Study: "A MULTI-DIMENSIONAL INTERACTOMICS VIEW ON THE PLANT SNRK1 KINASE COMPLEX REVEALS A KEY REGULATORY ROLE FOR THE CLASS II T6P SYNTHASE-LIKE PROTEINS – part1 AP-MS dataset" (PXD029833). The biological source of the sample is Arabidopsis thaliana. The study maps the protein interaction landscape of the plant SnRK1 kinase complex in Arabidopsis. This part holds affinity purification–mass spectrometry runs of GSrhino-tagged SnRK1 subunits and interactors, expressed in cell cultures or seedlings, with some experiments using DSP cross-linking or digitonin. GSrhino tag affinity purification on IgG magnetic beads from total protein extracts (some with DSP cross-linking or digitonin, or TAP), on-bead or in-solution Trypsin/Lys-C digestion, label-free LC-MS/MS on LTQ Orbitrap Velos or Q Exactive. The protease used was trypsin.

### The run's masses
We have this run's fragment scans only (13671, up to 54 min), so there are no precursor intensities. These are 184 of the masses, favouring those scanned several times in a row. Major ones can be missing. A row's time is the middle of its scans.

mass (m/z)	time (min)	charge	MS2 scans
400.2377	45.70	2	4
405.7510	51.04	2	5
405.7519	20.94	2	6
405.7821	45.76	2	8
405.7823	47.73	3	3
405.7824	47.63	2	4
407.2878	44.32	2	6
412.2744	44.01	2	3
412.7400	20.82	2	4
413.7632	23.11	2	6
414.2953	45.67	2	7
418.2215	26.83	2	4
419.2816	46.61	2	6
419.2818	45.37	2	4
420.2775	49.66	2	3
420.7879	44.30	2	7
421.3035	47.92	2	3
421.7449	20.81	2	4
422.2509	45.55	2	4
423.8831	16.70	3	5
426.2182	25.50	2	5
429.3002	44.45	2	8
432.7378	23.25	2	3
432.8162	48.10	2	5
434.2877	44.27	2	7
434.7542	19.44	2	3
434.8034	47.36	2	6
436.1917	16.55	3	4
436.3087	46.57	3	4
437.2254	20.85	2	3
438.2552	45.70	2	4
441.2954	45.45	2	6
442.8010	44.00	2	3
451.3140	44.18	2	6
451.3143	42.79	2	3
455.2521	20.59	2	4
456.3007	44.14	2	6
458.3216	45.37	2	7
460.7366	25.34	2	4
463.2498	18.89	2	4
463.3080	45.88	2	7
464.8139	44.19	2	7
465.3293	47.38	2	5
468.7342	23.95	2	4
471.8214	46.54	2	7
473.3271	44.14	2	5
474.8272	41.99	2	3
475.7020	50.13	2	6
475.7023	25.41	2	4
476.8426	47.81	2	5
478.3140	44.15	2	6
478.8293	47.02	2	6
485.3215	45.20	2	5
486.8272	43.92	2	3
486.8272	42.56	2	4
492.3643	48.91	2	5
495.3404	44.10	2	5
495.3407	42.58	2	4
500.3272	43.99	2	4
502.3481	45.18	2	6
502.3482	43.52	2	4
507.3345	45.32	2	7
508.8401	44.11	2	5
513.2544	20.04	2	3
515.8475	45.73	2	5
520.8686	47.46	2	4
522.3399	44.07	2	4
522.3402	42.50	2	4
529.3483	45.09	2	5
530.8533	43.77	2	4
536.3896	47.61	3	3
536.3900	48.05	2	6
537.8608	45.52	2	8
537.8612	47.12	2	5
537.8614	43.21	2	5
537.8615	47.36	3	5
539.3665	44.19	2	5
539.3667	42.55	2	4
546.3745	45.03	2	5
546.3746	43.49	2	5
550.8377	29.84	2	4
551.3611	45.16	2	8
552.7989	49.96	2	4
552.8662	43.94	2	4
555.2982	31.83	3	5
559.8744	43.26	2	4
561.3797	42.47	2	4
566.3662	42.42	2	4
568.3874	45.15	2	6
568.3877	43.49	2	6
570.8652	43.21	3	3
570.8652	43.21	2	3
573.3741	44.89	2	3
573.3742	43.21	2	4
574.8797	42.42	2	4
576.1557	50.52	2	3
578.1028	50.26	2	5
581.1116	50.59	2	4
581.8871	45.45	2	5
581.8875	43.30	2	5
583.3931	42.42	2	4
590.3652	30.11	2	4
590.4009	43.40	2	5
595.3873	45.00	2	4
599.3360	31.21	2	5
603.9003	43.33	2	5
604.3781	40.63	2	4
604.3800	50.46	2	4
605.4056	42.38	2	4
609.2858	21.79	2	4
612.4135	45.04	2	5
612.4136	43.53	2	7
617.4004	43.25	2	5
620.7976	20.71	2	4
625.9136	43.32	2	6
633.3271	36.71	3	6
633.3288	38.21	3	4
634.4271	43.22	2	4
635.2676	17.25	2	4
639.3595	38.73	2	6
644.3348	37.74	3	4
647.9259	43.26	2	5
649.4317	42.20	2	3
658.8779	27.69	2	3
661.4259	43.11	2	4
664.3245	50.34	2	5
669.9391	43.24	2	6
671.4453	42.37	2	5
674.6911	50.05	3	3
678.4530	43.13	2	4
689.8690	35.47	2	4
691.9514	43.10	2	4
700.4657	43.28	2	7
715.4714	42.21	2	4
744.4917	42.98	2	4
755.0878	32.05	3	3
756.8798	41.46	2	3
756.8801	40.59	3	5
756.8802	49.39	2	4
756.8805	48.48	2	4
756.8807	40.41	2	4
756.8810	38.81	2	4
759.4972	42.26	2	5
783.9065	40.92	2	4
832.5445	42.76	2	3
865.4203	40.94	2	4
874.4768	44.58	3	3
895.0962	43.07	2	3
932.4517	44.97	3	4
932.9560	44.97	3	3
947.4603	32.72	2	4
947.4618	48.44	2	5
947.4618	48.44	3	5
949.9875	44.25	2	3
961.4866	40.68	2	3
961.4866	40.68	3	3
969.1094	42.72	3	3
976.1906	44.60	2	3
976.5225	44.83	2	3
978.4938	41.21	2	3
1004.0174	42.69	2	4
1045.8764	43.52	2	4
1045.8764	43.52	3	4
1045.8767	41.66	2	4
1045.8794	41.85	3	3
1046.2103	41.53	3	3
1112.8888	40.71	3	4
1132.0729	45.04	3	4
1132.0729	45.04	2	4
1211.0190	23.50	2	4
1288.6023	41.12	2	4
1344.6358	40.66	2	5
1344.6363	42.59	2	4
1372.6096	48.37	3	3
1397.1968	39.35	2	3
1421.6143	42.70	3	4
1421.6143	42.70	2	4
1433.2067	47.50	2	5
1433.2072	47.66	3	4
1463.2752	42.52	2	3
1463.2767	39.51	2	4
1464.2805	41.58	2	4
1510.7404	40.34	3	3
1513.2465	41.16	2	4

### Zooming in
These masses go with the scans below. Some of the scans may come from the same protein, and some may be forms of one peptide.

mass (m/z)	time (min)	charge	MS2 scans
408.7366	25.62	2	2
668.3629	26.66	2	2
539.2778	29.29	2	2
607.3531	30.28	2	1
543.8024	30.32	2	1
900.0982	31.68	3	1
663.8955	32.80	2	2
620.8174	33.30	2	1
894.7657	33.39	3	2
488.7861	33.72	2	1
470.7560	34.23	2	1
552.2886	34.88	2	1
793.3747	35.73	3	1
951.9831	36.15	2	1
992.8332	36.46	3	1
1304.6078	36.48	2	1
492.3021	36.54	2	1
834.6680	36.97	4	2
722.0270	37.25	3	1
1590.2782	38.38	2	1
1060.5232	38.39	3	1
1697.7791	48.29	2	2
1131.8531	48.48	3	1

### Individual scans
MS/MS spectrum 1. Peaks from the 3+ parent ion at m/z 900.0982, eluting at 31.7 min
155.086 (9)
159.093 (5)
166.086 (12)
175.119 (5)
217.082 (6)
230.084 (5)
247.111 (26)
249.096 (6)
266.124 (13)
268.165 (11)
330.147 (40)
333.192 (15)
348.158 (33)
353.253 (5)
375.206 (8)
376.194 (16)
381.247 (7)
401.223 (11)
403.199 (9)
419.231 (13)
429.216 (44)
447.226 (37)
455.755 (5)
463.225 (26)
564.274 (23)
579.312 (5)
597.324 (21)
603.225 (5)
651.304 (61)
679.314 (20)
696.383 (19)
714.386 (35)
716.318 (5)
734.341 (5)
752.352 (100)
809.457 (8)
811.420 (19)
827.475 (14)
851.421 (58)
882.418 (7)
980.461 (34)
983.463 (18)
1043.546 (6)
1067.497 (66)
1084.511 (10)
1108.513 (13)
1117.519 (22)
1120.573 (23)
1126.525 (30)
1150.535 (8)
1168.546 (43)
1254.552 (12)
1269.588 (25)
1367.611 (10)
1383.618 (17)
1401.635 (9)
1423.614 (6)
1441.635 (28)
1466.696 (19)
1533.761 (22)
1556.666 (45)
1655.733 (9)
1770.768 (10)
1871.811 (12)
Peptide candidates: {"VM[+15.9949]TVPGIITDVDGDTTSEVTSTSGGSR": "secure, 99%"}
From: Probable alpha,alpha-trehalose-phosphate synthase [UDP-forming] 8 (TPS8, Q0WUI9)
Assigned peaks: 175.119: y1 | 217.082: int. TD | 247.111: b2 | 268.165: int. PGI | 330.147: b3-H2O | 348.158: b3 | 376.194: y4 | 381.247: int. PGII | 419.231: a4 | 429.216: b4-H2O | 447.226: b4 | 463.225: y5 | 564.274: y6 | 597.324: int. PGIITD | 651.304: y7 | 714.386: b7 | 734.341: y8-H2O | 752.352: y8 | 809.457: b8-H2O | 827.475: b8 | 851.421: y9 | 980.461: y10 | 1043.546: b10 | 1067.497: y11 | 1117.519: y23-H2O^2 | 1126.525: y23^2 | 1150.535: y12-H2O | 1168.546: y12 | 1269.588: y13 | 1423.614: y15-H2O | 1441.635: y15 | 1556.666: y16 | 1655.733: y17 | 1770.768: y18 | 1871.811: y19

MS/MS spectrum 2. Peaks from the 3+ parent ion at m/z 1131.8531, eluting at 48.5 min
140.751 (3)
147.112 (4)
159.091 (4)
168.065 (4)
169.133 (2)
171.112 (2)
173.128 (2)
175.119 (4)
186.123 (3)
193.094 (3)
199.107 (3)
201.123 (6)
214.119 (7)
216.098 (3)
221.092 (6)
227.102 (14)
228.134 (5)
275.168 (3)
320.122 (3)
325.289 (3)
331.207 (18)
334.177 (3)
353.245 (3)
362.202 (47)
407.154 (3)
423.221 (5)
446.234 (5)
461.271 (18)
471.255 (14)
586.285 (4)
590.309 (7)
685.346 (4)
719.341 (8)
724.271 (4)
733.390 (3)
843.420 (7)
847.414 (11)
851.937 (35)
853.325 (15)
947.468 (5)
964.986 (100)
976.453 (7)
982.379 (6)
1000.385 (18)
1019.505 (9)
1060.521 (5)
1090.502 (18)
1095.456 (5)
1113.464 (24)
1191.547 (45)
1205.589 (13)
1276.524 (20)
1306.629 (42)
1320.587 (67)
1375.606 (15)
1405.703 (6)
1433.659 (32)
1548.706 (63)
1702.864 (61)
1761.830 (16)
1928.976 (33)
Peptide candidates: {"DGFSSETEFLYVGSLNVDIETNEQEEVSQK": "secure, 99%"}
From: Probable alpha,alpha-trehalose-phosphate synthase [UDP-forming] 8 (TPS8, Q0WUI9)
Assigned peaks: 147.112: y1 | 173.128: int. SL-CO | 186.123: int. NV-CO | 201.123: int. SL | 214.119: int. NV | 216.098: int. TN | 228.134: int. LN | 275.168: y2 | 320.122: b3 | 362.202: y3 | 407.154: b4 | 461.271: y4 | 590.309: y5 | 724.271: b7 | 847.414: y7 | 853.325: b8 | 976.453: y8 | 982.379: b9-H2O | 1000.385: b9 | 1090.502: y9 | 1095.456: b10-H2O | 1113.464: b10 | 1191.547: y10 | 1276.524: b11 | 1320.587: y11 | 1375.606: b12 | 1433.659: y12 | 1548.706: y13 | 1761.830: y15

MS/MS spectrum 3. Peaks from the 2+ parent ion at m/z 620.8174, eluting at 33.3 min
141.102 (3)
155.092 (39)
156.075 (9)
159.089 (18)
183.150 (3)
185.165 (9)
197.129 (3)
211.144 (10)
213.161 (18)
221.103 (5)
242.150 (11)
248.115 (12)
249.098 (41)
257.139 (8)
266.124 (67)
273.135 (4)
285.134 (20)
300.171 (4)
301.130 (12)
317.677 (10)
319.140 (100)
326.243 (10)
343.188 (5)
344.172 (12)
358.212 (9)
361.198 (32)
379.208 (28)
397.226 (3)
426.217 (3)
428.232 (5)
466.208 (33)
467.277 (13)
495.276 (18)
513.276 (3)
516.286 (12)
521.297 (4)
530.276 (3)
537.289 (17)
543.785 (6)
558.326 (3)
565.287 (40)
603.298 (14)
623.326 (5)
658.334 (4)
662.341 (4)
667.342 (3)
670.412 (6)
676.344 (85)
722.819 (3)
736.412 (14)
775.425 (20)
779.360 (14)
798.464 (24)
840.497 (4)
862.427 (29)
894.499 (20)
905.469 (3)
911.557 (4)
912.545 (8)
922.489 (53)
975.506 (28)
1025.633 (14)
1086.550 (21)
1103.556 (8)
Peptide candidates: {"HQLWPLFHY": "secure, 99%"}
From: Probable alpha,alpha-trehalose-phosphate synthase [UDP-forming] 8 (TPS8, Q0WUI9)
Assigned peaks: 159.089: imm. W | 183.150: int. PL-CO | 211.144: int. PL | 242.150: int. QL | 248.115: b2-H2O | 249.098: b2-NH3 | 257.139: int. FH-CO | 266.124: b2 | 285.134: int. FH | 300.171: int. LW | 301.130: y2-H2O | 319.140: y2 | 358.212: int. PLF | 361.198: b3-H2O | 379.208: b3 | 397.226: int. LWP | 428.232: int. QLW | 466.208: y3 | 530.276: b8^2 | 537.289: a4 | 565.287: b4 | 662.341: b5 | 676.344: y5 | 775.425: b6 | 862.427: y6 | 894.499: a7 | 905.469: b7-NH3 | 922.489: b7 | 975.506: y7 | 1086.550: y8-NH3 | 1103.556: y8

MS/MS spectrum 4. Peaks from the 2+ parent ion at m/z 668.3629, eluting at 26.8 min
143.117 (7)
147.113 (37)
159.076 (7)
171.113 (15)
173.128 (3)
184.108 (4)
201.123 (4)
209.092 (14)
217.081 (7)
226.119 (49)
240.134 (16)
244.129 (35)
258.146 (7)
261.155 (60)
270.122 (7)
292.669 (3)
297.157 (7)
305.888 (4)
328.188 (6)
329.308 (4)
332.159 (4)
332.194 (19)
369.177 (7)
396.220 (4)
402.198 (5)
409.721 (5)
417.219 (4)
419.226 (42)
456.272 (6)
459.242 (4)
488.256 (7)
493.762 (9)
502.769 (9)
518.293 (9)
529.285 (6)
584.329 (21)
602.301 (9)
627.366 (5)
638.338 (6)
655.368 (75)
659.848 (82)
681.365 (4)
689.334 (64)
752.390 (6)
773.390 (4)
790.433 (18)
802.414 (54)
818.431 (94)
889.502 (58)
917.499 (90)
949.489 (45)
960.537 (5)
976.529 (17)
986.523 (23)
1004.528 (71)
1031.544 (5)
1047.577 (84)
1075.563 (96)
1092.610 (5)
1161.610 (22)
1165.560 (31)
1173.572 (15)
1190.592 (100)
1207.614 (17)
Peptide candidates: {"RLWQAYVSANK": "secure, 99%"}
From: Probable alpha,alpha-trehalose-phosphate synthase [UDP-forming] 8 (TPS8, Q0WUI9) (or a close relative)
Assigned peaks: 147.113: y1 | 159.076: int. SA | 240.134: int. VSA-H2O | 244.129: y2-NH3 | 258.146: int. VSA | 261.155: y2 | 328.188: b5^2 | 332.194: y3 | 402.198: y4-NH3 | 409.721: b6^2 | 419.226: y4 | 456.272: b3 | 493.762: b8-H2O^2 | 502.769: b8^2 | 518.293: y5 | 529.285: b9-H2O^2 | 584.329: b4 | 638.338: b5-NH3 | 655.368: b5 | 659.848: precursor-NH3^2 | 681.365: y6 | 752.390: y7 | 790.433: a6 | 818.431: b6 | 889.502: a7 | 917.499: b7 | 976.529: a8 | 986.523: b8-H2O | 1004.528: b8 | 1047.577: a9 | 1075.563: b9 | 1161.610: y10-H2O

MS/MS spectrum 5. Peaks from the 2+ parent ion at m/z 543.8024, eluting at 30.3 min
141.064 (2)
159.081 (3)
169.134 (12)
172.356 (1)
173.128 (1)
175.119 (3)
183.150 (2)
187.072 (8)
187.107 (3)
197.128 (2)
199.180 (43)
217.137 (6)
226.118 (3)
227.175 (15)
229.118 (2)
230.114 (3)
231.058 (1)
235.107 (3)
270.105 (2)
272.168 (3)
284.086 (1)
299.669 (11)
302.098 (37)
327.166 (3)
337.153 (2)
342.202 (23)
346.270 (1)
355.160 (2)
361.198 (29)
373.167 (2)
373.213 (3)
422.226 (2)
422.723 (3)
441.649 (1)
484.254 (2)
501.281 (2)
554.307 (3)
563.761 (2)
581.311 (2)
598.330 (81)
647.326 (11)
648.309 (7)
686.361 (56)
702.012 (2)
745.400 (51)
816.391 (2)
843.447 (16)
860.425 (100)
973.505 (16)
Peptide candidates: {"LLDFPQTPR": "secure, 99%"}
From: Probable alpha,alpha-trehalose-phosphate synthase [UDP-forming] 8 (TPS8, Q0WUI9)
Assigned peaks: 175.119: y1 | 199.180: a2 | 226.118: int. PQ | 227.175: b2 | 229.118: int. LD | 230.114: int. QT | 272.168: y2 | 299.669: y5^2 | 327.166: int. PQT | 342.202: b3 | 484.254: y4-NH3 | 501.281: y4 | 598.330: y5 | 745.400: y6 | 860.425: y7 | 973.505: y8

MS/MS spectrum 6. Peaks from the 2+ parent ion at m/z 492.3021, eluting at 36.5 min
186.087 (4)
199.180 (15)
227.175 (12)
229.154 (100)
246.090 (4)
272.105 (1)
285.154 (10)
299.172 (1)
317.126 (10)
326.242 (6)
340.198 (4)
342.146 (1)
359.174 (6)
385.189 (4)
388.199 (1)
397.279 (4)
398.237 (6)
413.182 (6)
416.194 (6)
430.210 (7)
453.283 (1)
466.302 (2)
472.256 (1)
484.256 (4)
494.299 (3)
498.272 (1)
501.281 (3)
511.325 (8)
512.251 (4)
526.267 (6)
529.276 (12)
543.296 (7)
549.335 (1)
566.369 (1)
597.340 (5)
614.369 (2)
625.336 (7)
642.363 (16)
Peptide candidates: {"IIVANMLPL": "secure, 99%"}
From: Probable alpha,alpha-trehalose-phosphate synthase [UDP-forming] 8 (TPS8, Q0WUI9) (or a close relative)
Assigned peaks: 186.087: int. AN | 199.180: a2 | 227.175: b2 | 229.154: y2 | 246.090: int. NM | 285.154: int. VAN | 317.126: int. ANM | 326.242: b3 | 359.174: int. NML | 397.279: b4 | 398.237: int. IVAN | 416.194: int. VANM | 430.210: int. ANML | 494.299: b5-NH3 | 511.325: b5 | 614.369: a6 | 625.336: b6-NH3 | 642.363: b6

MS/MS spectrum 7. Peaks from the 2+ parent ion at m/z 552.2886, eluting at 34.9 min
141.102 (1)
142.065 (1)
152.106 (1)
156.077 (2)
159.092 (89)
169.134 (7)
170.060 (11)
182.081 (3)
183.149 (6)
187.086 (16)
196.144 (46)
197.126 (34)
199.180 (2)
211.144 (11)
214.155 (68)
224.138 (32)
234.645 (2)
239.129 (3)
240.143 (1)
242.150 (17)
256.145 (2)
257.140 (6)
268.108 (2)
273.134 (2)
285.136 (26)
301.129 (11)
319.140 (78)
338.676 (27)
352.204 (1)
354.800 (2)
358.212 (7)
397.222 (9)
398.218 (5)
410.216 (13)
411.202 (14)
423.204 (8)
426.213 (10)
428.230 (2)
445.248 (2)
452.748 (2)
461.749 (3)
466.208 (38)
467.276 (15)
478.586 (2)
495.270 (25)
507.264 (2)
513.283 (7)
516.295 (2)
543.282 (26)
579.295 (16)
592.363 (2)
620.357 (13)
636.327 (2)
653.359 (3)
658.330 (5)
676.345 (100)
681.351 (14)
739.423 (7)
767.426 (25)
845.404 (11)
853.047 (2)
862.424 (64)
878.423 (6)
Peptide candidates: {"QIWPLFHY": "uncertain, 50%", "QLWPLFHY": "uncertain, 50%"}
From: Probable alpha,alpha-trehalose-phosphate synthase [UDP-forming] 8 (TPS8, Q0WUI9) (or a close relative)
Assigned peaks for the first candidate: 159.092: imm. W | 182.081: y1 | 183.149: int. PL-CO | 211.144: int. PL | 214.155: a2 | 224.138: b2-H2O | 242.150: b2 | 257.140: int. FH-CO | 285.136: int. FH | 301.129: y2-H2O | 319.140: y2 | 338.676: y5^2 | 358.212: int. PLF | 397.222: int. IWP | 398.218: int. LFH | 410.216: b3-H2O | 411.202: b3-NH3 | 428.230: b3 | 452.748: b7-H2O^2 | 461.749: b7^2 | 466.208: y3 | 495.270: int. PLFH | 543.282: precursor-H2O^2 | 579.295: y4 | 620.357: b5-H2O | 676.345: y5 | 767.426: b6-H2O | 862.424: y6

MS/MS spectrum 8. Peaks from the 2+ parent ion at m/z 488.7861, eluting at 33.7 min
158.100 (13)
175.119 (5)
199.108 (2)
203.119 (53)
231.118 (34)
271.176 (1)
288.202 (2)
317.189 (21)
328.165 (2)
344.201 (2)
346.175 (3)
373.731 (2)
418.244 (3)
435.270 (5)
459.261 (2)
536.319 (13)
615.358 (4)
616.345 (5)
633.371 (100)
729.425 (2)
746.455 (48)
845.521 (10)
Peptide candidates: {"MVLPTFLR": "secure, 99%"}
From: Probable alpha,alpha-trehalose-phosphate synthase [UDP-forming] 8 (TPS8, Q0WUI9) (or a close relative)
Assigned peaks: 175.119: y1 | 199.108: int. PT | 203.119: a2 | 231.118: b2 | 271.176: y2-NH3 | 288.202: y2 | 317.189: y5^2 | 328.165: int. PTF-H2O | 344.201: b3 | 346.175: int. PTF | 373.731: y6^2 | 418.244: y3-NH3 | 435.270: y3 | 459.261: int. LPTF | 536.319: y4 | 615.358: y5-H2O | 616.345: y5-NH3 | 633.371: y5 | 729.425: y6-NH3 | 746.455: y6 | 845.521: y7

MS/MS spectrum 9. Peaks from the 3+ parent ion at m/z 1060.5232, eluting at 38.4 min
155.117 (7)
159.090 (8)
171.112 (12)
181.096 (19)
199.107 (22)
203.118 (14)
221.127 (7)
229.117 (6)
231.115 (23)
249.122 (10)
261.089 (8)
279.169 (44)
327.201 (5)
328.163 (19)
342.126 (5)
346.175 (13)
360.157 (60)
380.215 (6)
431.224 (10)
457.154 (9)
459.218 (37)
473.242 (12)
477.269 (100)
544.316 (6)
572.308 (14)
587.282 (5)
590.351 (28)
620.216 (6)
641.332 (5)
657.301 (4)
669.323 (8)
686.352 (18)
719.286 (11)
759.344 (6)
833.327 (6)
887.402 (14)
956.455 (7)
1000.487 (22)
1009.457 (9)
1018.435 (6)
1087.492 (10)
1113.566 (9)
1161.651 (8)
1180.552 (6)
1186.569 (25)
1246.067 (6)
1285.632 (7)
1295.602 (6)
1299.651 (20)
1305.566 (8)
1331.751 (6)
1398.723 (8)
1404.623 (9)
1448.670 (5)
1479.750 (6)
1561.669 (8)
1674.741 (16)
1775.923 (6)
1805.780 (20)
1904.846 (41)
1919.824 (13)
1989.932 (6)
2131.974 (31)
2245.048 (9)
Peptide candidates: {"VMEVINPEDDYVWIQDYHLMVLPTFL": "secure, 99%"}
From: Probable alpha,alpha-trehalose-phosphate synthase [UDP-forming] 8 (TPS8, Q0WUI9)
Assigned peaks: 159.090: imm. W | 171.112: int. PT-CO | 181.096: int. PT-H2O | 199.107: int. PT | 203.118: a2 | 221.127: int. TF-CO | 229.117: int. EV | 231.115: b2 | 249.122: int. TF | 261.089: int. ME | 279.169: y2 | 327.201: int. VIN | 328.163: int. PTF-H2O | 342.126: int. PED | 346.175: int. PTF | 360.157: b3 | 380.215: y3 | 457.154: int. PEDD | 459.218: b4 | 473.242: int. MEVI | 477.269: y4 | 544.316: a5 | 572.308: b5 | 590.351: y5 | 620.216: int. PEDDY | 669.323: b6-NH3 | 686.352: b6 | 719.286: int. PEDDYV | 1009.457: b9-H2O | 1180.552: b19^2 | 1246.067: b20^2 | 1295.602: b21^2 | 1305.566: b11 | 1404.623: b12 | 1775.923: y14

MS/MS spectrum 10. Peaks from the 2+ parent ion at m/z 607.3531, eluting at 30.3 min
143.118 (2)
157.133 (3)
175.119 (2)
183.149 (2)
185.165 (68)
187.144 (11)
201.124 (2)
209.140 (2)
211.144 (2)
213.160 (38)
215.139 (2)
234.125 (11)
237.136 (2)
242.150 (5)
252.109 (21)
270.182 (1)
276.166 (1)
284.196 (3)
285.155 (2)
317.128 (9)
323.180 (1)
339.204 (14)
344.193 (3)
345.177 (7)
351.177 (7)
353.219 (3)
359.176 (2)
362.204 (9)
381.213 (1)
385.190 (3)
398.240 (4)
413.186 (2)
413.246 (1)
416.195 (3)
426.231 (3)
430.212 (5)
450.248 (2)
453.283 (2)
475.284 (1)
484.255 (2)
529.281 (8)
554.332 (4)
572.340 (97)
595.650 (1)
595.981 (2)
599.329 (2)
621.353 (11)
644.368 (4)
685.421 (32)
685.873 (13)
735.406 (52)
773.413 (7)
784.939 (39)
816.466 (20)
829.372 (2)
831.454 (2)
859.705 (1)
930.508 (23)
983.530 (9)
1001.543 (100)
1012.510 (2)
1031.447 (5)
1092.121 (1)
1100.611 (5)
Peptide candidates: {"IVANMLPLQSK": "secure, 99%"}
From: Probable alpha,alpha-trehalose-phosphate synthase [UDP-forming] 8 (TPS8, Q0WUI9)
Assigned peaks: 183.149: int. LP-CO | 185.165: a2 | 211.144: int. LP | 213.160: b2 | 242.150: int. LQ | 284.196: b3 | 285.155: int. VAN | 317.128: int. ANM | 339.204: int. PLQ | 344.193: y3-H2O | 345.177: y3-NH3 | 359.176: int. NML | 362.204: y3 | 381.213: b4-NH3 | 398.240: b4 | 416.195: int. VANM | 430.212: int. ANML | 475.284: y4 | 529.281: b5 | 554.332: y5-H2O | 572.340: y5 | 685.421: y6 | 816.466: y7 | 930.508: y8 | 983.530: y9-H2O | 1001.543: y9 | 1100.611: y10

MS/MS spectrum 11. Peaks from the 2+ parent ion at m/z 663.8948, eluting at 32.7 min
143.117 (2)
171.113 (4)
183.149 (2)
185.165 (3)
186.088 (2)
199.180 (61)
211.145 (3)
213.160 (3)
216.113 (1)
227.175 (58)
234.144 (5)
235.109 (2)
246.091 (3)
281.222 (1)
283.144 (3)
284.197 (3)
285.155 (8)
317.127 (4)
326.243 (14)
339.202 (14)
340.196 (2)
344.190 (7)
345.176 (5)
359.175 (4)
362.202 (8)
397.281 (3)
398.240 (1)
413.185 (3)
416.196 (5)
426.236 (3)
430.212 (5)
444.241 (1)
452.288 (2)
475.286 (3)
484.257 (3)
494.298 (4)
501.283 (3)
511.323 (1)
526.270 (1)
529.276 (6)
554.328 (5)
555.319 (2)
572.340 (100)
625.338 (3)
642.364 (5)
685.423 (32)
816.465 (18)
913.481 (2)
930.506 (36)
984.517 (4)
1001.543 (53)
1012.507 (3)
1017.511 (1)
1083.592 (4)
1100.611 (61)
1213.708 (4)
Compared with scan 10, this peptide measures about 113.08 Da heavier. The peaks in common include scan 10's y3, y4, y5, y6, y7, y8, y9 and y10. Shifted by that mass: scan 10's b2 to 326.243 (b3 here), b3 to 397.281 (b4 here), b4 to 511.323 (b5 here), b5 to 642.364 (b6 here).
Peptide candidates: {"IIVANMLPLQSK": "secure, 99%"}
From: Probable alpha,alpha-trehalose-phosphate synthase [UDP-forming] 8 (TPS8, Q0WUI9)
Assigned peaks: 143.117: int. VA-CO | 171.113: int. VA | 183.149: int. LP-CO | 185.165: int. IV-CO | 186.088: int. AN | 199.180: a2 | 211.145: int. LP | 213.160: int. IV | 227.175: b2 | 234.144: y2 | 246.091: int. NM | 284.197: int. IVA | 285.155: int. VAN | 317.127: int. ANM | 326.243: b3 | 339.202: int. PLQ | 344.190: y3-H2O | 345.176: y3-NH3 | 359.175: int. NML | 362.202: y3 | 397.281: b4 | 398.240: int. IVAN | 416.196: int. VANM | 426.236: int. PLQS | 430.212: int. ANML | 452.288: int. LPLQ | 475.286: y4 | 494.298: b5-NH3 | 511.323: b5 | 554.328: y5-H2O | 572.340: y5 | 625.338: b6-NH3 | 642.364: b6 | 685.423: y6 | 816.465: y7 | 913.481: y8-NH3 | 930.506: y8 | 984.517: y9-NH3 | 1001.543: y9 | 1083.592: y10-NH3 | 1100.611: y10

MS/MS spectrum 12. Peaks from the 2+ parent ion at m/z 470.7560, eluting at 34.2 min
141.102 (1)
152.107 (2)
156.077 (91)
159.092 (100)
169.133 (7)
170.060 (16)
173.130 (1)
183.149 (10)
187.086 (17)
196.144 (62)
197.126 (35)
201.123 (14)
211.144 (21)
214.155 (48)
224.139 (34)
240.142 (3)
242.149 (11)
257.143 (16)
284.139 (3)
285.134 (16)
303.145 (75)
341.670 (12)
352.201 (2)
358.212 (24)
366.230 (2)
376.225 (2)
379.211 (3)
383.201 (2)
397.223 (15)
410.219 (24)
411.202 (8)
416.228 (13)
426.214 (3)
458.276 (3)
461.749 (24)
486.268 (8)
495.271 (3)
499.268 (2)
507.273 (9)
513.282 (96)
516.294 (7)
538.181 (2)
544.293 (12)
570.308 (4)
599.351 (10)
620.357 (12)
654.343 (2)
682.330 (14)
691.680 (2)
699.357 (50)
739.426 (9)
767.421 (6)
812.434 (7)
Peptide candidates: {"QIWPLFH": "uncertain, 50%", "QLWPLFH": "uncertain, 50%"}
From: Probable alpha,alpha-trehalose-phosphate synthase [UDP-forming] 8 (TPS8, Q0WUI9) (or a close relative)
Assigned peaks for the first candidate: 156.077: y1 | 159.092: imm. W | 183.149: int. PL-CO | 211.144: int. PL | 214.155: a2 | 224.139: b2-H2O | 242.149: b2 | 257.143: y4^2 | 284.139: int. WP | 285.134: y2-H2O | 303.145: y2 | 358.212: int. PLF | 397.223: int. IWP | 410.219: b3-H2O | 411.202: b3-NH3 | 416.228: y3 | 461.749: precursor-H2O^2 | 495.271: y4-H2O | 507.273: b4-H2O | 513.282: y4 | 544.293: int. WPLF | 620.357: b5-H2O | 699.357: y5 | 767.421: b6-H2O | 812.434: y6

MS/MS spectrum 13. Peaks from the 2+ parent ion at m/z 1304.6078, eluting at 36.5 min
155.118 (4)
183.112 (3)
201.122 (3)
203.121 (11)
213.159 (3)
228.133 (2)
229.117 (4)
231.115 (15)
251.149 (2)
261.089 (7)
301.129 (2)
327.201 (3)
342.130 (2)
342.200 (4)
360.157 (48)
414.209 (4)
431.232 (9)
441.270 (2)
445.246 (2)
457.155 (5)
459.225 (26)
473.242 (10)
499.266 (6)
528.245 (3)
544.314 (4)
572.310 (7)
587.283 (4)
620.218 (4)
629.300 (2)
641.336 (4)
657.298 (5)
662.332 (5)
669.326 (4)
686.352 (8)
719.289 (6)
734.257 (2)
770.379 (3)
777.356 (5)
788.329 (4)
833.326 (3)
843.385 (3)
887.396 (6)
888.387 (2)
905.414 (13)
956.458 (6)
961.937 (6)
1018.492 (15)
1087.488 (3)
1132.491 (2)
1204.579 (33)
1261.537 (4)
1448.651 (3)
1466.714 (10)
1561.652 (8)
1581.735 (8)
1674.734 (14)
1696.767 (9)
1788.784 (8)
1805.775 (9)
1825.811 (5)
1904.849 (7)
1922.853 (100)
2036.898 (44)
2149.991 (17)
Against scan 9, this peptide measures about 571.35 Da lighter. Recurring here: scan 9's b2, b3, b4, b5 and b6. Moved by the same mass: scan 9's y14 to 1204.579 (y9 here).
Peptide candidates: {"VMEVINPEDDYVWIQDYHLMV": "secure, 99%"}
From: Probable alpha,alpha-trehalose-phosphate synthase [UDP-forming] 8 (TPS8, Q0WUI9)
Assigned peaks: 201.122: int. EV-CO | 203.121: a2 | 213.159: int. VI | 228.133: int. IN | 229.117: int. EV | 231.115: b2 | 251.149: int. HL | 261.089: int. ME | 301.129: int. YH | 327.201: int. VIN | 342.130: int. PED | 342.200: int. EVI | 360.157: b3 | 414.209: int. YHL | 431.232: a4 | 457.155: int. PEDD | 459.225: b4 | 473.242: int. MEVI | 499.266: y4 | 544.314: a5 | 572.310: b5 | 620.218: int. PEDDY | 662.332: y5 | 669.326: b6-NH3 | 686.352: b6 | 719.289: int. PEDDYV | 777.356: y6 | 887.396: y7-H2O | 888.387: y7-NH3 | 905.414: y7 | 961.937: y15^2 | 1018.492: y8 | 1204.579: y9 | 1466.714: y11 | 1581.735: y12 | 1696.767: y13 | 1825.811: y14 | 1904.849: y15-H2O | 1922.853: y15 | 2036.898: y16 | 2149.991: y17

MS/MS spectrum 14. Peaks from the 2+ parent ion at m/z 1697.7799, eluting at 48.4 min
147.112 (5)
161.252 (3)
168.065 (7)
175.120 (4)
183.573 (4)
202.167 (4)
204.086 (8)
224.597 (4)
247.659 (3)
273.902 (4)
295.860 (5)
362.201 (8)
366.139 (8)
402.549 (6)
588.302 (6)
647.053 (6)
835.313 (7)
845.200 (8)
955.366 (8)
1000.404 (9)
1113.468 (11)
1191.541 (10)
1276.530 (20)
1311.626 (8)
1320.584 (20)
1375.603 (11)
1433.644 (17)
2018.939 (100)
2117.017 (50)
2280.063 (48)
Peptide candidates: {"DGFSSETEFLYVGSLNVDIETNEQEEVSQK picked at isotope +1": "probable, 90%"}
From: Probable alpha,alpha-trehalose-phosphate synthase [UDP-forming] 8 (TPS8, Q0WUI9)
Assigned peaks: 147.112: y1 | 362.201: y3 | 835.313: b8-H2O | 1113.468: b10 | 1191.541: y10 | 1276.530: b11 | 1320.584: y11 | 1375.603: b12 | 2018.939: y18

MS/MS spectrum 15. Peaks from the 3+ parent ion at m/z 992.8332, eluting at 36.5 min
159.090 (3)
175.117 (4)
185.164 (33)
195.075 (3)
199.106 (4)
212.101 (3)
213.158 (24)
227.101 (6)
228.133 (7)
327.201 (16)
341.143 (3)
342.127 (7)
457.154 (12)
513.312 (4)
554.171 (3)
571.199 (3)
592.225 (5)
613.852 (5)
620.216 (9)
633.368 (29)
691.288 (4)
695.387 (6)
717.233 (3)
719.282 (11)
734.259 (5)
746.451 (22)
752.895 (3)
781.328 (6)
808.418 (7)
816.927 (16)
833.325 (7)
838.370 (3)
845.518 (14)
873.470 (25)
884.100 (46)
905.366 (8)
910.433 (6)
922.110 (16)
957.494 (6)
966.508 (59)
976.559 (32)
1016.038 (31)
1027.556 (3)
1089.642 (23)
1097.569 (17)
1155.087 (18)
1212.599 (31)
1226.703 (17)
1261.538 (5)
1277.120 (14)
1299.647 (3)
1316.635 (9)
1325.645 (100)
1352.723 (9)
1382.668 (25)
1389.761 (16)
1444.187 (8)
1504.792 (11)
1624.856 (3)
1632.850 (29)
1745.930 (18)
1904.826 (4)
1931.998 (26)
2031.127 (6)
Relative to scan 8, the neutral mass is about 1999.92 Da heavier. The peaks in common include that scan's y1, y5, y6 and y7.
Peptide candidates: {"VINPEDDYVWIQDYHLMVLPTFLR": "secure, 99%"}
From: Probable alpha,alpha-trehalose-phosphate synthase [UDP-forming] 8 (TPS8, Q0WUI9)
Assigned peaks: 159.090: imm. W | 175.117: y1 | 185.164: a2 | 199.106: int. PT | 212.101: int. NP | 213.158: b2 | 227.101: int. PE | 228.133: int. IN | 327.201: b3 | 341.143: int. NPE | 342.127: int. PED | 457.154: int. PEDD | 613.852: y10^2 | 620.216: int. PEDDY | 633.368: y5 | 695.387: y11^2 | 719.282: int. PEDDYV | 746.451: y6 | 752.895: y12^2 | 808.418: y13-NH3^2 | 816.927: y13^2 | 845.518: y7 | 873.470: y14^2 | 884.100: y21^3 | 922.110: y22^3 | 957.494: y15-H2O^2 | 966.508: y15^2 | 976.559: y8 | 1016.038: y16^2 | 1089.642: y9 | 1097.569: y17^2 | 1155.087: y18^2 | 1212.599: y19^2 | 1226.703: y10 | 1277.120: y20^2 | 1316.635: y21-H2O^2 | 1325.645: y21^2 | 1382.668: y22^2 | 1389.761: y11 | 1504.792: y12 | 1632.850: y13 | 1745.930: y14 | 1931.998: y15

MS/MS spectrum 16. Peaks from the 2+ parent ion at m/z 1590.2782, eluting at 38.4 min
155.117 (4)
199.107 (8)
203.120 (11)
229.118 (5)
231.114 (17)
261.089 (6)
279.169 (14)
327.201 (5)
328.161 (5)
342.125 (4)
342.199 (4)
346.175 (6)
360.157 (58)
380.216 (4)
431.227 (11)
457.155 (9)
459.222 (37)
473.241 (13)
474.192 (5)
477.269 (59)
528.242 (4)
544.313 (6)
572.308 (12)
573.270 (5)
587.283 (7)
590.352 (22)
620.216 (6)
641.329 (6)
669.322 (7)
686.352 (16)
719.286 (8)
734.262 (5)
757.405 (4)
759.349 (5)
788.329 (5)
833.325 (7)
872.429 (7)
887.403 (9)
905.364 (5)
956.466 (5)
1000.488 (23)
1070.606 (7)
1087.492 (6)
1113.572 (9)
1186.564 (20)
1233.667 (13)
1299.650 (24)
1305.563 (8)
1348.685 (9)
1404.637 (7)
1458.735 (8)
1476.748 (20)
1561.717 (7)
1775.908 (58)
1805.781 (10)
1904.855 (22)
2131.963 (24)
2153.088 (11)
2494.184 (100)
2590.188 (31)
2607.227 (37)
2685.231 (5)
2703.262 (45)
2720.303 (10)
The same neutral mass as scan 9, in a different charge state and at about the same time. The peaks in common include that scan's b6, b11, b12, y2, y3, y4, y5 and y14.
Peptide candidates: {"VMEVINPEDDYVWIQDYHLMVLPTFL": "secure, 99%"}
From: Probable alpha,alpha-trehalose-phosphate synthase [UDP-forming] 8 (TPS8, Q0WUI9)
Assigned peaks: 199.107: int. PT | 203.120: a2 | 229.118: int. EV | 231.114: b2 | 261.089: int. ME | 279.169: y2 | 327.201: int. VIN | 342.199: int. EVI | 346.175: int. PTF | 360.157: b3 | 380.216: y3 | 431.227: a4 | 457.155: int. PEDD | 459.222: b4 | 473.241: int. MEVI | 477.269: y4 | 544.313: a5 | 572.308: b5 | 590.352: y5 | 620.216: int. PEDDY | 669.322: b6-NH3 | 686.352: b6 | 719.286: int. PEDDYV | 1070.606: y9 | 1233.667: y10 | 1305.563: b11 | 1348.685: y11 | 1404.637: b12 | 1458.735: y12-H2O | 1476.748: y12 | 1775.908: y14 | 2494.184: y20 | 2590.188: b21 | 2703.262: b22

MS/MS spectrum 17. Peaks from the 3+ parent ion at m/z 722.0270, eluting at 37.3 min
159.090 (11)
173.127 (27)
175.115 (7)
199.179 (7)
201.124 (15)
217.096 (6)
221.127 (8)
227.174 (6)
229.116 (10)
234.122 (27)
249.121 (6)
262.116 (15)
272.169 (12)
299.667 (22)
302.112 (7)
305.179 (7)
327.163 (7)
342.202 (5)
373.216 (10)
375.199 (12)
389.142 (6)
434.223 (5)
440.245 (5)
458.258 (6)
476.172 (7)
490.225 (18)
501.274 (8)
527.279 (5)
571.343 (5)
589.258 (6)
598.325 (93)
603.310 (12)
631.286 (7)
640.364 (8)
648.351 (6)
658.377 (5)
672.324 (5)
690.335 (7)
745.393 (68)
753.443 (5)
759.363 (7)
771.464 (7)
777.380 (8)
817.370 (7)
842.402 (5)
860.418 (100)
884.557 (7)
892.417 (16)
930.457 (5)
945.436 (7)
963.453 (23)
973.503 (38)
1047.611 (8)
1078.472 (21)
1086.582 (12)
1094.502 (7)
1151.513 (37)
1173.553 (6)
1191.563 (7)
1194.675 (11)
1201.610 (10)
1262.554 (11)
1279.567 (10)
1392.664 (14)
Compared with scan 5, this peptide measures about 1077.47 Da heavier. Shared peaks include that scan's y1, y2, y4, y5, y5^2, y6, y7 and y8.
Peptide candidates: {"NFLDLSSWDLLDFPQTPR": "secure, 99%"}
From: Probable alpha,alpha-trehalose-phosphate synthase [UDP-forming] 8 (TPS8, Q0WUI9)
Assigned peaks: 159.090: imm. W | 173.127: int. LS-CO | 175.115: y1 | 199.179: int. LL-CO | 201.124: int. LS | 227.174: int. LL | 229.116: int. LD | 234.122: a2 | 262.116: b2 | 272.169: y2 | 299.667: y5^2 | 302.112: int. WD | 327.163: int. PQT | 373.216: y3 | 375.199: b3 | 389.142: int. SWD | 476.172: int. SSWD | 490.225: b4 | 501.274: y4 | 598.325: y5 | 603.310: b5 | 672.324: b6-H2O | 690.335: b6 | 745.393: y6 | 759.363: b7-H2O | 842.402: y7-H2O | 860.418: y7 | 945.436: b8-H2O | 963.453: b8 | 973.503: y8 | 1078.472: b9 | 1086.582: y9 | 1173.553: b10-H2O | 1191.563: b10 | 1201.610: y10

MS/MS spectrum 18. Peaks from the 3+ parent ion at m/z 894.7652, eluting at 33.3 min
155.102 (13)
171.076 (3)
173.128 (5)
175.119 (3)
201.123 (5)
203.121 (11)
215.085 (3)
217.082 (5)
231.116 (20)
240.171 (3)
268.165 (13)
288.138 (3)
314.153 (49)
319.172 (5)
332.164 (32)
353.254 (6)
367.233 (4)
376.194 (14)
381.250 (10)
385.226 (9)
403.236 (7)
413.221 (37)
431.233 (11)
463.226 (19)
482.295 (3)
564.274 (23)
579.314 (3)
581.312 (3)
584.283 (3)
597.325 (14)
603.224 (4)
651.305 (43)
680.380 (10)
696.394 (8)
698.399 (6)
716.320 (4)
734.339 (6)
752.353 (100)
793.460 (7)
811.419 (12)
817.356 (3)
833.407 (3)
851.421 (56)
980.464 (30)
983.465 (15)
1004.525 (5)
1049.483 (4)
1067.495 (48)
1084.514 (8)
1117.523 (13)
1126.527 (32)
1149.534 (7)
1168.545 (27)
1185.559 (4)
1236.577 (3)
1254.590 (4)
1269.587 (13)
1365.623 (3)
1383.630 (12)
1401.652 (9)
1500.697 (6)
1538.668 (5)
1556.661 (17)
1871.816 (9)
Compared with scan 1, this peptide measures about 16.00 Da lighter. The peaks in common include scan 1's y9, y10, y11, y12, y13, y16, y19 and y23^2. Moved by the same mass: that scan's b2 to 231.116, b3 to 332.164, b4 to 431.233.
Peptide candidates: {"VMTVPGIITDVDGDTTSEVTSTSGGSR": "secure, 99%"}
From: Probable alpha,alpha-trehalose-phosphate synthase [UDP-forming] 8 (TPS8, Q0WUI9)
Assigned peaks: 173.128: int. TV-CO | 175.119: y1 | 201.123: int. TV | 203.121: a2 | 217.082: int. TD | 231.116: b2 | 268.165: int. PGI | 314.153: b3-H2O | 319.172: y3 | 332.164: b3 | 367.233: int. VPGI | 376.194: y4 | 381.250: int. PGII | 403.236: a4 | 413.221: b4-H2O | 431.233: b4 | 463.226: y5 | 482.295: int. PGIIT | 564.274: y6 | 597.325: int. PGIITD | 651.305: y7 | 680.380: b7-H2O | 734.339: y8-H2O | 752.353: y8 | 793.460: b8-H2O | 833.407: y9-H2O | 851.421: y9 | 980.464: y10 | 1049.483: y21^2 | 1067.495: y11 | 1117.523: y23-H2O^2 | 1126.527: y23^2 | 1168.545: y12 | 1269.587: y13 | 1538.668: y16-H2O | 1556.661: y16 | 1871.816: y19

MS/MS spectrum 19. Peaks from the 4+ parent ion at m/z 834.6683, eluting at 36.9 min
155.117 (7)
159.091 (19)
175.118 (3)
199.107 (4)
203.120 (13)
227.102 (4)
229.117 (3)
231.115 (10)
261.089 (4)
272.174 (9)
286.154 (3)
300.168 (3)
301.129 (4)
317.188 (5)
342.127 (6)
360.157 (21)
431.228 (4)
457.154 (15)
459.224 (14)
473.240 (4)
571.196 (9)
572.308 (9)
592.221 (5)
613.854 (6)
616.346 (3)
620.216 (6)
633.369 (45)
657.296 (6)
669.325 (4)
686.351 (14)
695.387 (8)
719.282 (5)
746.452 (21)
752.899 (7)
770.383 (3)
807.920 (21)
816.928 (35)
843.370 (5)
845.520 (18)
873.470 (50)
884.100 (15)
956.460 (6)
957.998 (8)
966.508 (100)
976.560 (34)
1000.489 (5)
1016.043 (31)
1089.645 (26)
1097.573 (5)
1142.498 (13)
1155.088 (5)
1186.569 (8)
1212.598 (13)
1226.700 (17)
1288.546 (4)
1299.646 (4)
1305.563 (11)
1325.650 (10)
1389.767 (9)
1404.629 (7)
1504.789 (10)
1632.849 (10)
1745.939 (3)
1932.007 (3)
Against scan 9, this peptide measures about 156.10 Da heavier. Recurring here: that scan's b2, b3, b4, b5, b6, b11 and b12. Moved by the same mass: that scan's y4 to 633.369 (y5 here), y5 to 746.452 (y6 here), y14 to 1932.007 (y15 here).
Peptide candidates: {"VMEVINPEDDYVWIQDYHLMVLPTFLR": "secure, 99%"}
From: Probable alpha,alpha-trehalose-phosphate synthase [UDP-forming] 8 (TPS8, Q0WUI9)
Assigned peaks: 159.091: imm. W | 175.118: y1 | 199.107: int. PT | 203.120: a2 | 227.102: int. PE | 229.117: int. EV | 231.115: b2 | 261.089: int. ME | 272.174: int. WI-CO | 286.154: int. VW | 300.168: int. WI | 301.129: int. YH | 317.188: y5^2 | 342.127: int. PED | 360.157: b3 | 431.228: a4 | 457.154: int. PEDD | 459.224: b4 | 473.240: int. MEVI | 572.308: b5 | 613.854: y10^2 | 616.346: y5-NH3 | 620.216: int. PEDDY | 633.369: y5 | 669.325: b6-NH3 | 686.351: b6 | 695.387: y11^2 | 719.282: int. PEDDYV | 746.452: y6 | 752.899: y12^2 | 807.920: y13-H2O^2 | 816.928: y13^2 | 845.520: y7 | 873.470: y14^2 | 884.100: y21^3 | 957.998: y15-NH3^2 | 966.508: y15^2 | 976.560: y8 | 1016.043: y16^2 | 1089.645: y9 | 1097.573: y17^2 | 1142.498: b10 | 1155.088: y18^2 | 1212.598: y19^2 | 1226.700: y10 | 1305.563: b11 | 1325.650: y21^2 | 1389.767: y11 | 1404.629: b12 | 1504.789: y12 | 1632.849: y13 | 1745.939: y14 | 1932.007: y15

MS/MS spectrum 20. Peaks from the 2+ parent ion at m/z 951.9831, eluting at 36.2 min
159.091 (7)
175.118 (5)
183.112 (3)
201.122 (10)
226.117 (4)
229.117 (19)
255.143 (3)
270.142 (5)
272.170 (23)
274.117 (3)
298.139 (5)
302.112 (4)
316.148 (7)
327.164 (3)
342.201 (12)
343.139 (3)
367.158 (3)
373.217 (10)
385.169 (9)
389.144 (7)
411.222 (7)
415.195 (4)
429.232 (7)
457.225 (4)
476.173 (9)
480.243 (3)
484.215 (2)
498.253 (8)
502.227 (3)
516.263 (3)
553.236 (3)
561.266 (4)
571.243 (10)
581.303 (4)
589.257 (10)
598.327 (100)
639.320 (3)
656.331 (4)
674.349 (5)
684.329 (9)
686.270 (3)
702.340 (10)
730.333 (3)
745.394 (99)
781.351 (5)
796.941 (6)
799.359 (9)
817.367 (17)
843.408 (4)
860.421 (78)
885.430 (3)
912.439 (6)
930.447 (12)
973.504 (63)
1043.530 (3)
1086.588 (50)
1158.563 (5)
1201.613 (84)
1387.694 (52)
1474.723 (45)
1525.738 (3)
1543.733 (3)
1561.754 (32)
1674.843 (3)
Compared with scan 17, this peptide measures about 261.11 Da lighter. Recurring here: that scan's y2, y3, y5, y6, y7, y8, y9 and y10. Moved by the same mass: that scan's b4 to 229.117 (b2 here), b5 to 342.201 (b3 here), b6 to 429.232 (b4 here), b8 to 702.340 (b6 here), b9 to 817.367 (b7 here).
Peptide candidates: {"LDLSSWDLLDFPQTPR": "secure, 99%"}
From: Probable alpha,alpha-trehalose-phosphate synthase [UDP-forming] 8 (TPS8, Q0WUI9)
Assigned peaks: 159.091: imm. W | 175.118: y1 | 201.122: a2 | 226.117: int. PQ | 229.117: b2 | 255.143: y2-NH3 | 272.170: y2 | 274.117: int. SW | 298.139: int. DLS-H2O | 302.112: int. WD | 316.148: int. DLS | 327.164: int. PQT | 342.201: b3 | 373.217: y3 | 389.144: int. SWD | 411.222: b4-H2O | 415.195: int. WDL | 429.232: b4 | 457.225: int. DLLD | 476.173: int. SSWD | 498.253: b5-H2O | 502.227: int. SWDL | 516.263: b5 | 581.303: y5-NH3 | 598.327: y5 | 674.349: a6 | 684.329: b6-H2O | 702.340: b6 | 745.394: y6 | 799.359: b7-H2O | 817.367: b7 | 860.421: y7 | 912.439: b8-H2O | 930.447: b8 | 973.504: y8 | 1043.530: b9 | 1086.588: y9 | 1158.563: b10 | 1201.613: y10 | 1387.694: y11 | 1474.723: y12 | 1543.733: y13-H2O | 1561.754: y13 | 1674.843: y14

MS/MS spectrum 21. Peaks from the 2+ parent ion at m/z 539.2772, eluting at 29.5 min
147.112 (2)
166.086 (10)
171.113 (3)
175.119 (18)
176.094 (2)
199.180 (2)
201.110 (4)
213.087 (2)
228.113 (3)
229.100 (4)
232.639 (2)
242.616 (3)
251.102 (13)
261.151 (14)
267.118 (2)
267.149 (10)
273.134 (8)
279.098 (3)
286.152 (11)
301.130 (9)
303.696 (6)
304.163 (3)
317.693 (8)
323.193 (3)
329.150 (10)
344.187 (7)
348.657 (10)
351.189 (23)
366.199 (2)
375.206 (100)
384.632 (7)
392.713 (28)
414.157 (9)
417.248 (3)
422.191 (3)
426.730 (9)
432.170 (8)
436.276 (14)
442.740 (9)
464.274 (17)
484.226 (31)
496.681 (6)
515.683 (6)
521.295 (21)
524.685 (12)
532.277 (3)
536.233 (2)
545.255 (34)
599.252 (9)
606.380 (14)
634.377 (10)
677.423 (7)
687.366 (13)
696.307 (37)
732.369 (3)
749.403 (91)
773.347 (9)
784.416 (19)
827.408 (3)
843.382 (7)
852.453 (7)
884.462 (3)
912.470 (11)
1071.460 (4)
Peptide candidates: {"RGHIGLDYF": "secure, 99%"}
From: Probable alpha,alpha-trehalose-phosphate synthase [UDP-forming] 8 (TPS8, Q0WUI9) (or a close relative)
Assigned peaks: 166.086: y1 | 171.113: int. IG | 232.639: b4^2 | 251.102: int. DY-CO | 261.151: b5^2 | 279.098: int. DY | 317.693: b6^2 | 323.193: a3 | 329.150: y2 | 351.189: b3 | 366.199: b7-H2O^2 | 375.206: b7^2 | 436.276: a4 | 464.274: b4 | 521.295: b5 | 606.380: a6 | 634.377: b6 | 749.403: b7 | 912.470: b8

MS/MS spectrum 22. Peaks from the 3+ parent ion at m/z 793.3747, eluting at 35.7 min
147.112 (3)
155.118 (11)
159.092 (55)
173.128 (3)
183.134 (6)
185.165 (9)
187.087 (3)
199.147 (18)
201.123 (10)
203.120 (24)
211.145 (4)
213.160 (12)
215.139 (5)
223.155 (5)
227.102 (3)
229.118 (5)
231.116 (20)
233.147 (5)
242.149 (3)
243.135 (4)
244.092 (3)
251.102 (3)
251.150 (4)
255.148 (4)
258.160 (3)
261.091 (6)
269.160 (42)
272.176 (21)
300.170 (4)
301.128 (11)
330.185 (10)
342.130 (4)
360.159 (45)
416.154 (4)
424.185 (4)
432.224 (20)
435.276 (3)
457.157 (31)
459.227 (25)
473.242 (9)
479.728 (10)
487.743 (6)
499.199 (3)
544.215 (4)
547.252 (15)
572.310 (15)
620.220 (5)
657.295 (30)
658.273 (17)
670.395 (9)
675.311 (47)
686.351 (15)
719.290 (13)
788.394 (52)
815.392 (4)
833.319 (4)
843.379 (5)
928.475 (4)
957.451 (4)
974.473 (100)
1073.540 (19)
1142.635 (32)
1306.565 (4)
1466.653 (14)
Relative to scan 13, this peptide measures about 230.10 Da lighter. Recurring here: scan 13's b2, b3, b4, b5 and b6. Shifted by that mass: that scan's y4 to 269.160 (y2 here), y5 to 432.224 (y3 here), y6 to 547.252 (y4 here), y7 to 675.311 (y5 here), y8 to 788.394 (y6 here).
Peptide candidates: {"VMEVINPEDDYVWIQDYHL": "secure, 99%"}
From: Probable alpha,alpha-trehalose-phosphate synthase [UDP-forming] 8 (TPS8, Q0WUI9)
Assigned peaks: 159.092: imm. W | 185.165: int. VI-CO | 201.123: int. EV-CO | 203.120: a2 | 213.160: int. VI | 227.102: int. PE | 229.118: int. EV | 231.116: b2 | 242.149: int. IQ | 244.092: int. QD | 251.150: y2-H2O | 261.091: int. ME | 269.160: y2 | 272.176: int. WI-CO | 300.170: int. WI | 301.128: int. YH | 342.130: int. PED | 360.159: b3 | 416.154: int. DYH | 432.224: y3 | 457.157: int. PEDD | 459.227: b4 | 473.242: int. MEVI | 487.743: y7^2 | 544.215: int. QDYH | 547.252: y4 | 572.310: b5 | 620.220: int. PEDDY | 657.295: y5-H2O | 675.311: y5 | 686.351: b6 | 719.290: int. PEDDYV | 788.394: y6 | 957.451: y7-NH3 | 974.473: y7 | 1073.540: y8 | 1466.653: y11

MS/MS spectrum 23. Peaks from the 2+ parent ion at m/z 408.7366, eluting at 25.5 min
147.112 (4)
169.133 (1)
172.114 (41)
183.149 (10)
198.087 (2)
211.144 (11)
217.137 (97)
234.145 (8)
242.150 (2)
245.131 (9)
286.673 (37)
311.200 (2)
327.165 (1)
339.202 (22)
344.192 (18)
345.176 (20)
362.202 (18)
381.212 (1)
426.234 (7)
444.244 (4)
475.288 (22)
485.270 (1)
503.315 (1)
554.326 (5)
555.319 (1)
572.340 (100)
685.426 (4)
Compared with scan 10, the neutral mass is about 397.23 Da lighter. The peaks in common include that scan's y3, y4, y5 and y6.
Peptide candidates: {"MLPLQSK": "secure, 99%"}
From: Probable alpha,alpha-trehalose-phosphate synthase [UDP-forming] 8 (TPS8, Q0WUI9)
Assigned peaks: 147.112: y1 | 183.149: int. LP-CO | 211.144: int. LP | 217.137: a2 | 234.145: y2 | 242.150: int. LQ | 245.131: b2 | 286.673: y5^2 | 339.202: int. PLQ | 344.192: y3-H2O | 345.176: y3-NH3 | 362.202: y3 | 426.234: int. PLQS | 475.288: y4 | 554.326: y5-H2O | 572.340: y5 | 685.426: y6

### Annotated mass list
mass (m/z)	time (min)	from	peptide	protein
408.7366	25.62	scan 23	MLPLQSK	TPS8
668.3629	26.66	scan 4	RLWQAYVSANK	TPS8 (or a close relative)
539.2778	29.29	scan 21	RGHIGLDYF	TPS8 (or a close relative)
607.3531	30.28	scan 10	IVANMLPLQSK	TPS8
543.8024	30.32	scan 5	LLDFPQTPR	TPS8
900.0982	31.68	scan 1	VM[+15.9949]TVPGIITDVDGDTTSEVTSTSGGSR	TPS8
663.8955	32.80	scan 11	IIVANMLPLQSK	TPS8
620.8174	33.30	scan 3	HQLWPLFHY	TPS8
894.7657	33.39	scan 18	VMTVPGIITDVDGDTTSEVTSTSGGSR	TPS8
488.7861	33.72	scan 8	MVLPTFLR	TPS8 (or a close relative)
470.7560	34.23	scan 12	QIWPLFH (I or L uncertain)	TPS8 (or a close relative)
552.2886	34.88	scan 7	QIWPLFHY (I or L uncertain)	TPS8 (or a close relative)
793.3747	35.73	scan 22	VMEVINPEDDYVWIQDYHL	TPS8
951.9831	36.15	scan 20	LDLSSWDLLDFPQTPR	TPS8
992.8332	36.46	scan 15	VINPEDDYVWIQDYHLMVLPTFLR	TPS8
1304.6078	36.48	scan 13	VMEVINPEDDYVWIQDYHLMV	TPS8
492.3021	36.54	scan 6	IIVANMLPL	TPS8 (or a close relative)
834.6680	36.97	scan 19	VMEVINPEDDYVWIQDYHLMVLPTFLR	TPS8
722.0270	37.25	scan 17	NFLDLSSWDLLDFPQTPR	TPS8
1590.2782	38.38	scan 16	VMEVINPEDDYVWIQDYHLMVLPTFL	TPS8
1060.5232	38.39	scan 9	VMEVINPEDDYVWIQDYHLMVLPTFL	TPS8
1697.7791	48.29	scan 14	DGFSSETEFLYVGSLNVDIETNEQEEVSQK picked at isotope +1	TPS8
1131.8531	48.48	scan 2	DGFSSETEFLYVGSLNVDIETNEQEEVSQK	TPS8

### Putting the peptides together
- Scans 1, 2, 3, 4, 5, 6, 7, 8, 9, 10, 11, 12, 13, 14, 15, 16, 17, 18, 19, 20, 21, 22 and 23: 20 peptides of Probable alpha,alpha-trehalose-phosphate synthase [UDP-forming] 8 (TPS8, Q0WUI9). These scans cover residues 8-25, 30-56, 60-71, 94-123, 150-158, 173-183, 189-215 and 283-291 of its 856 residues. 6 of the peptides could also come from a close relative.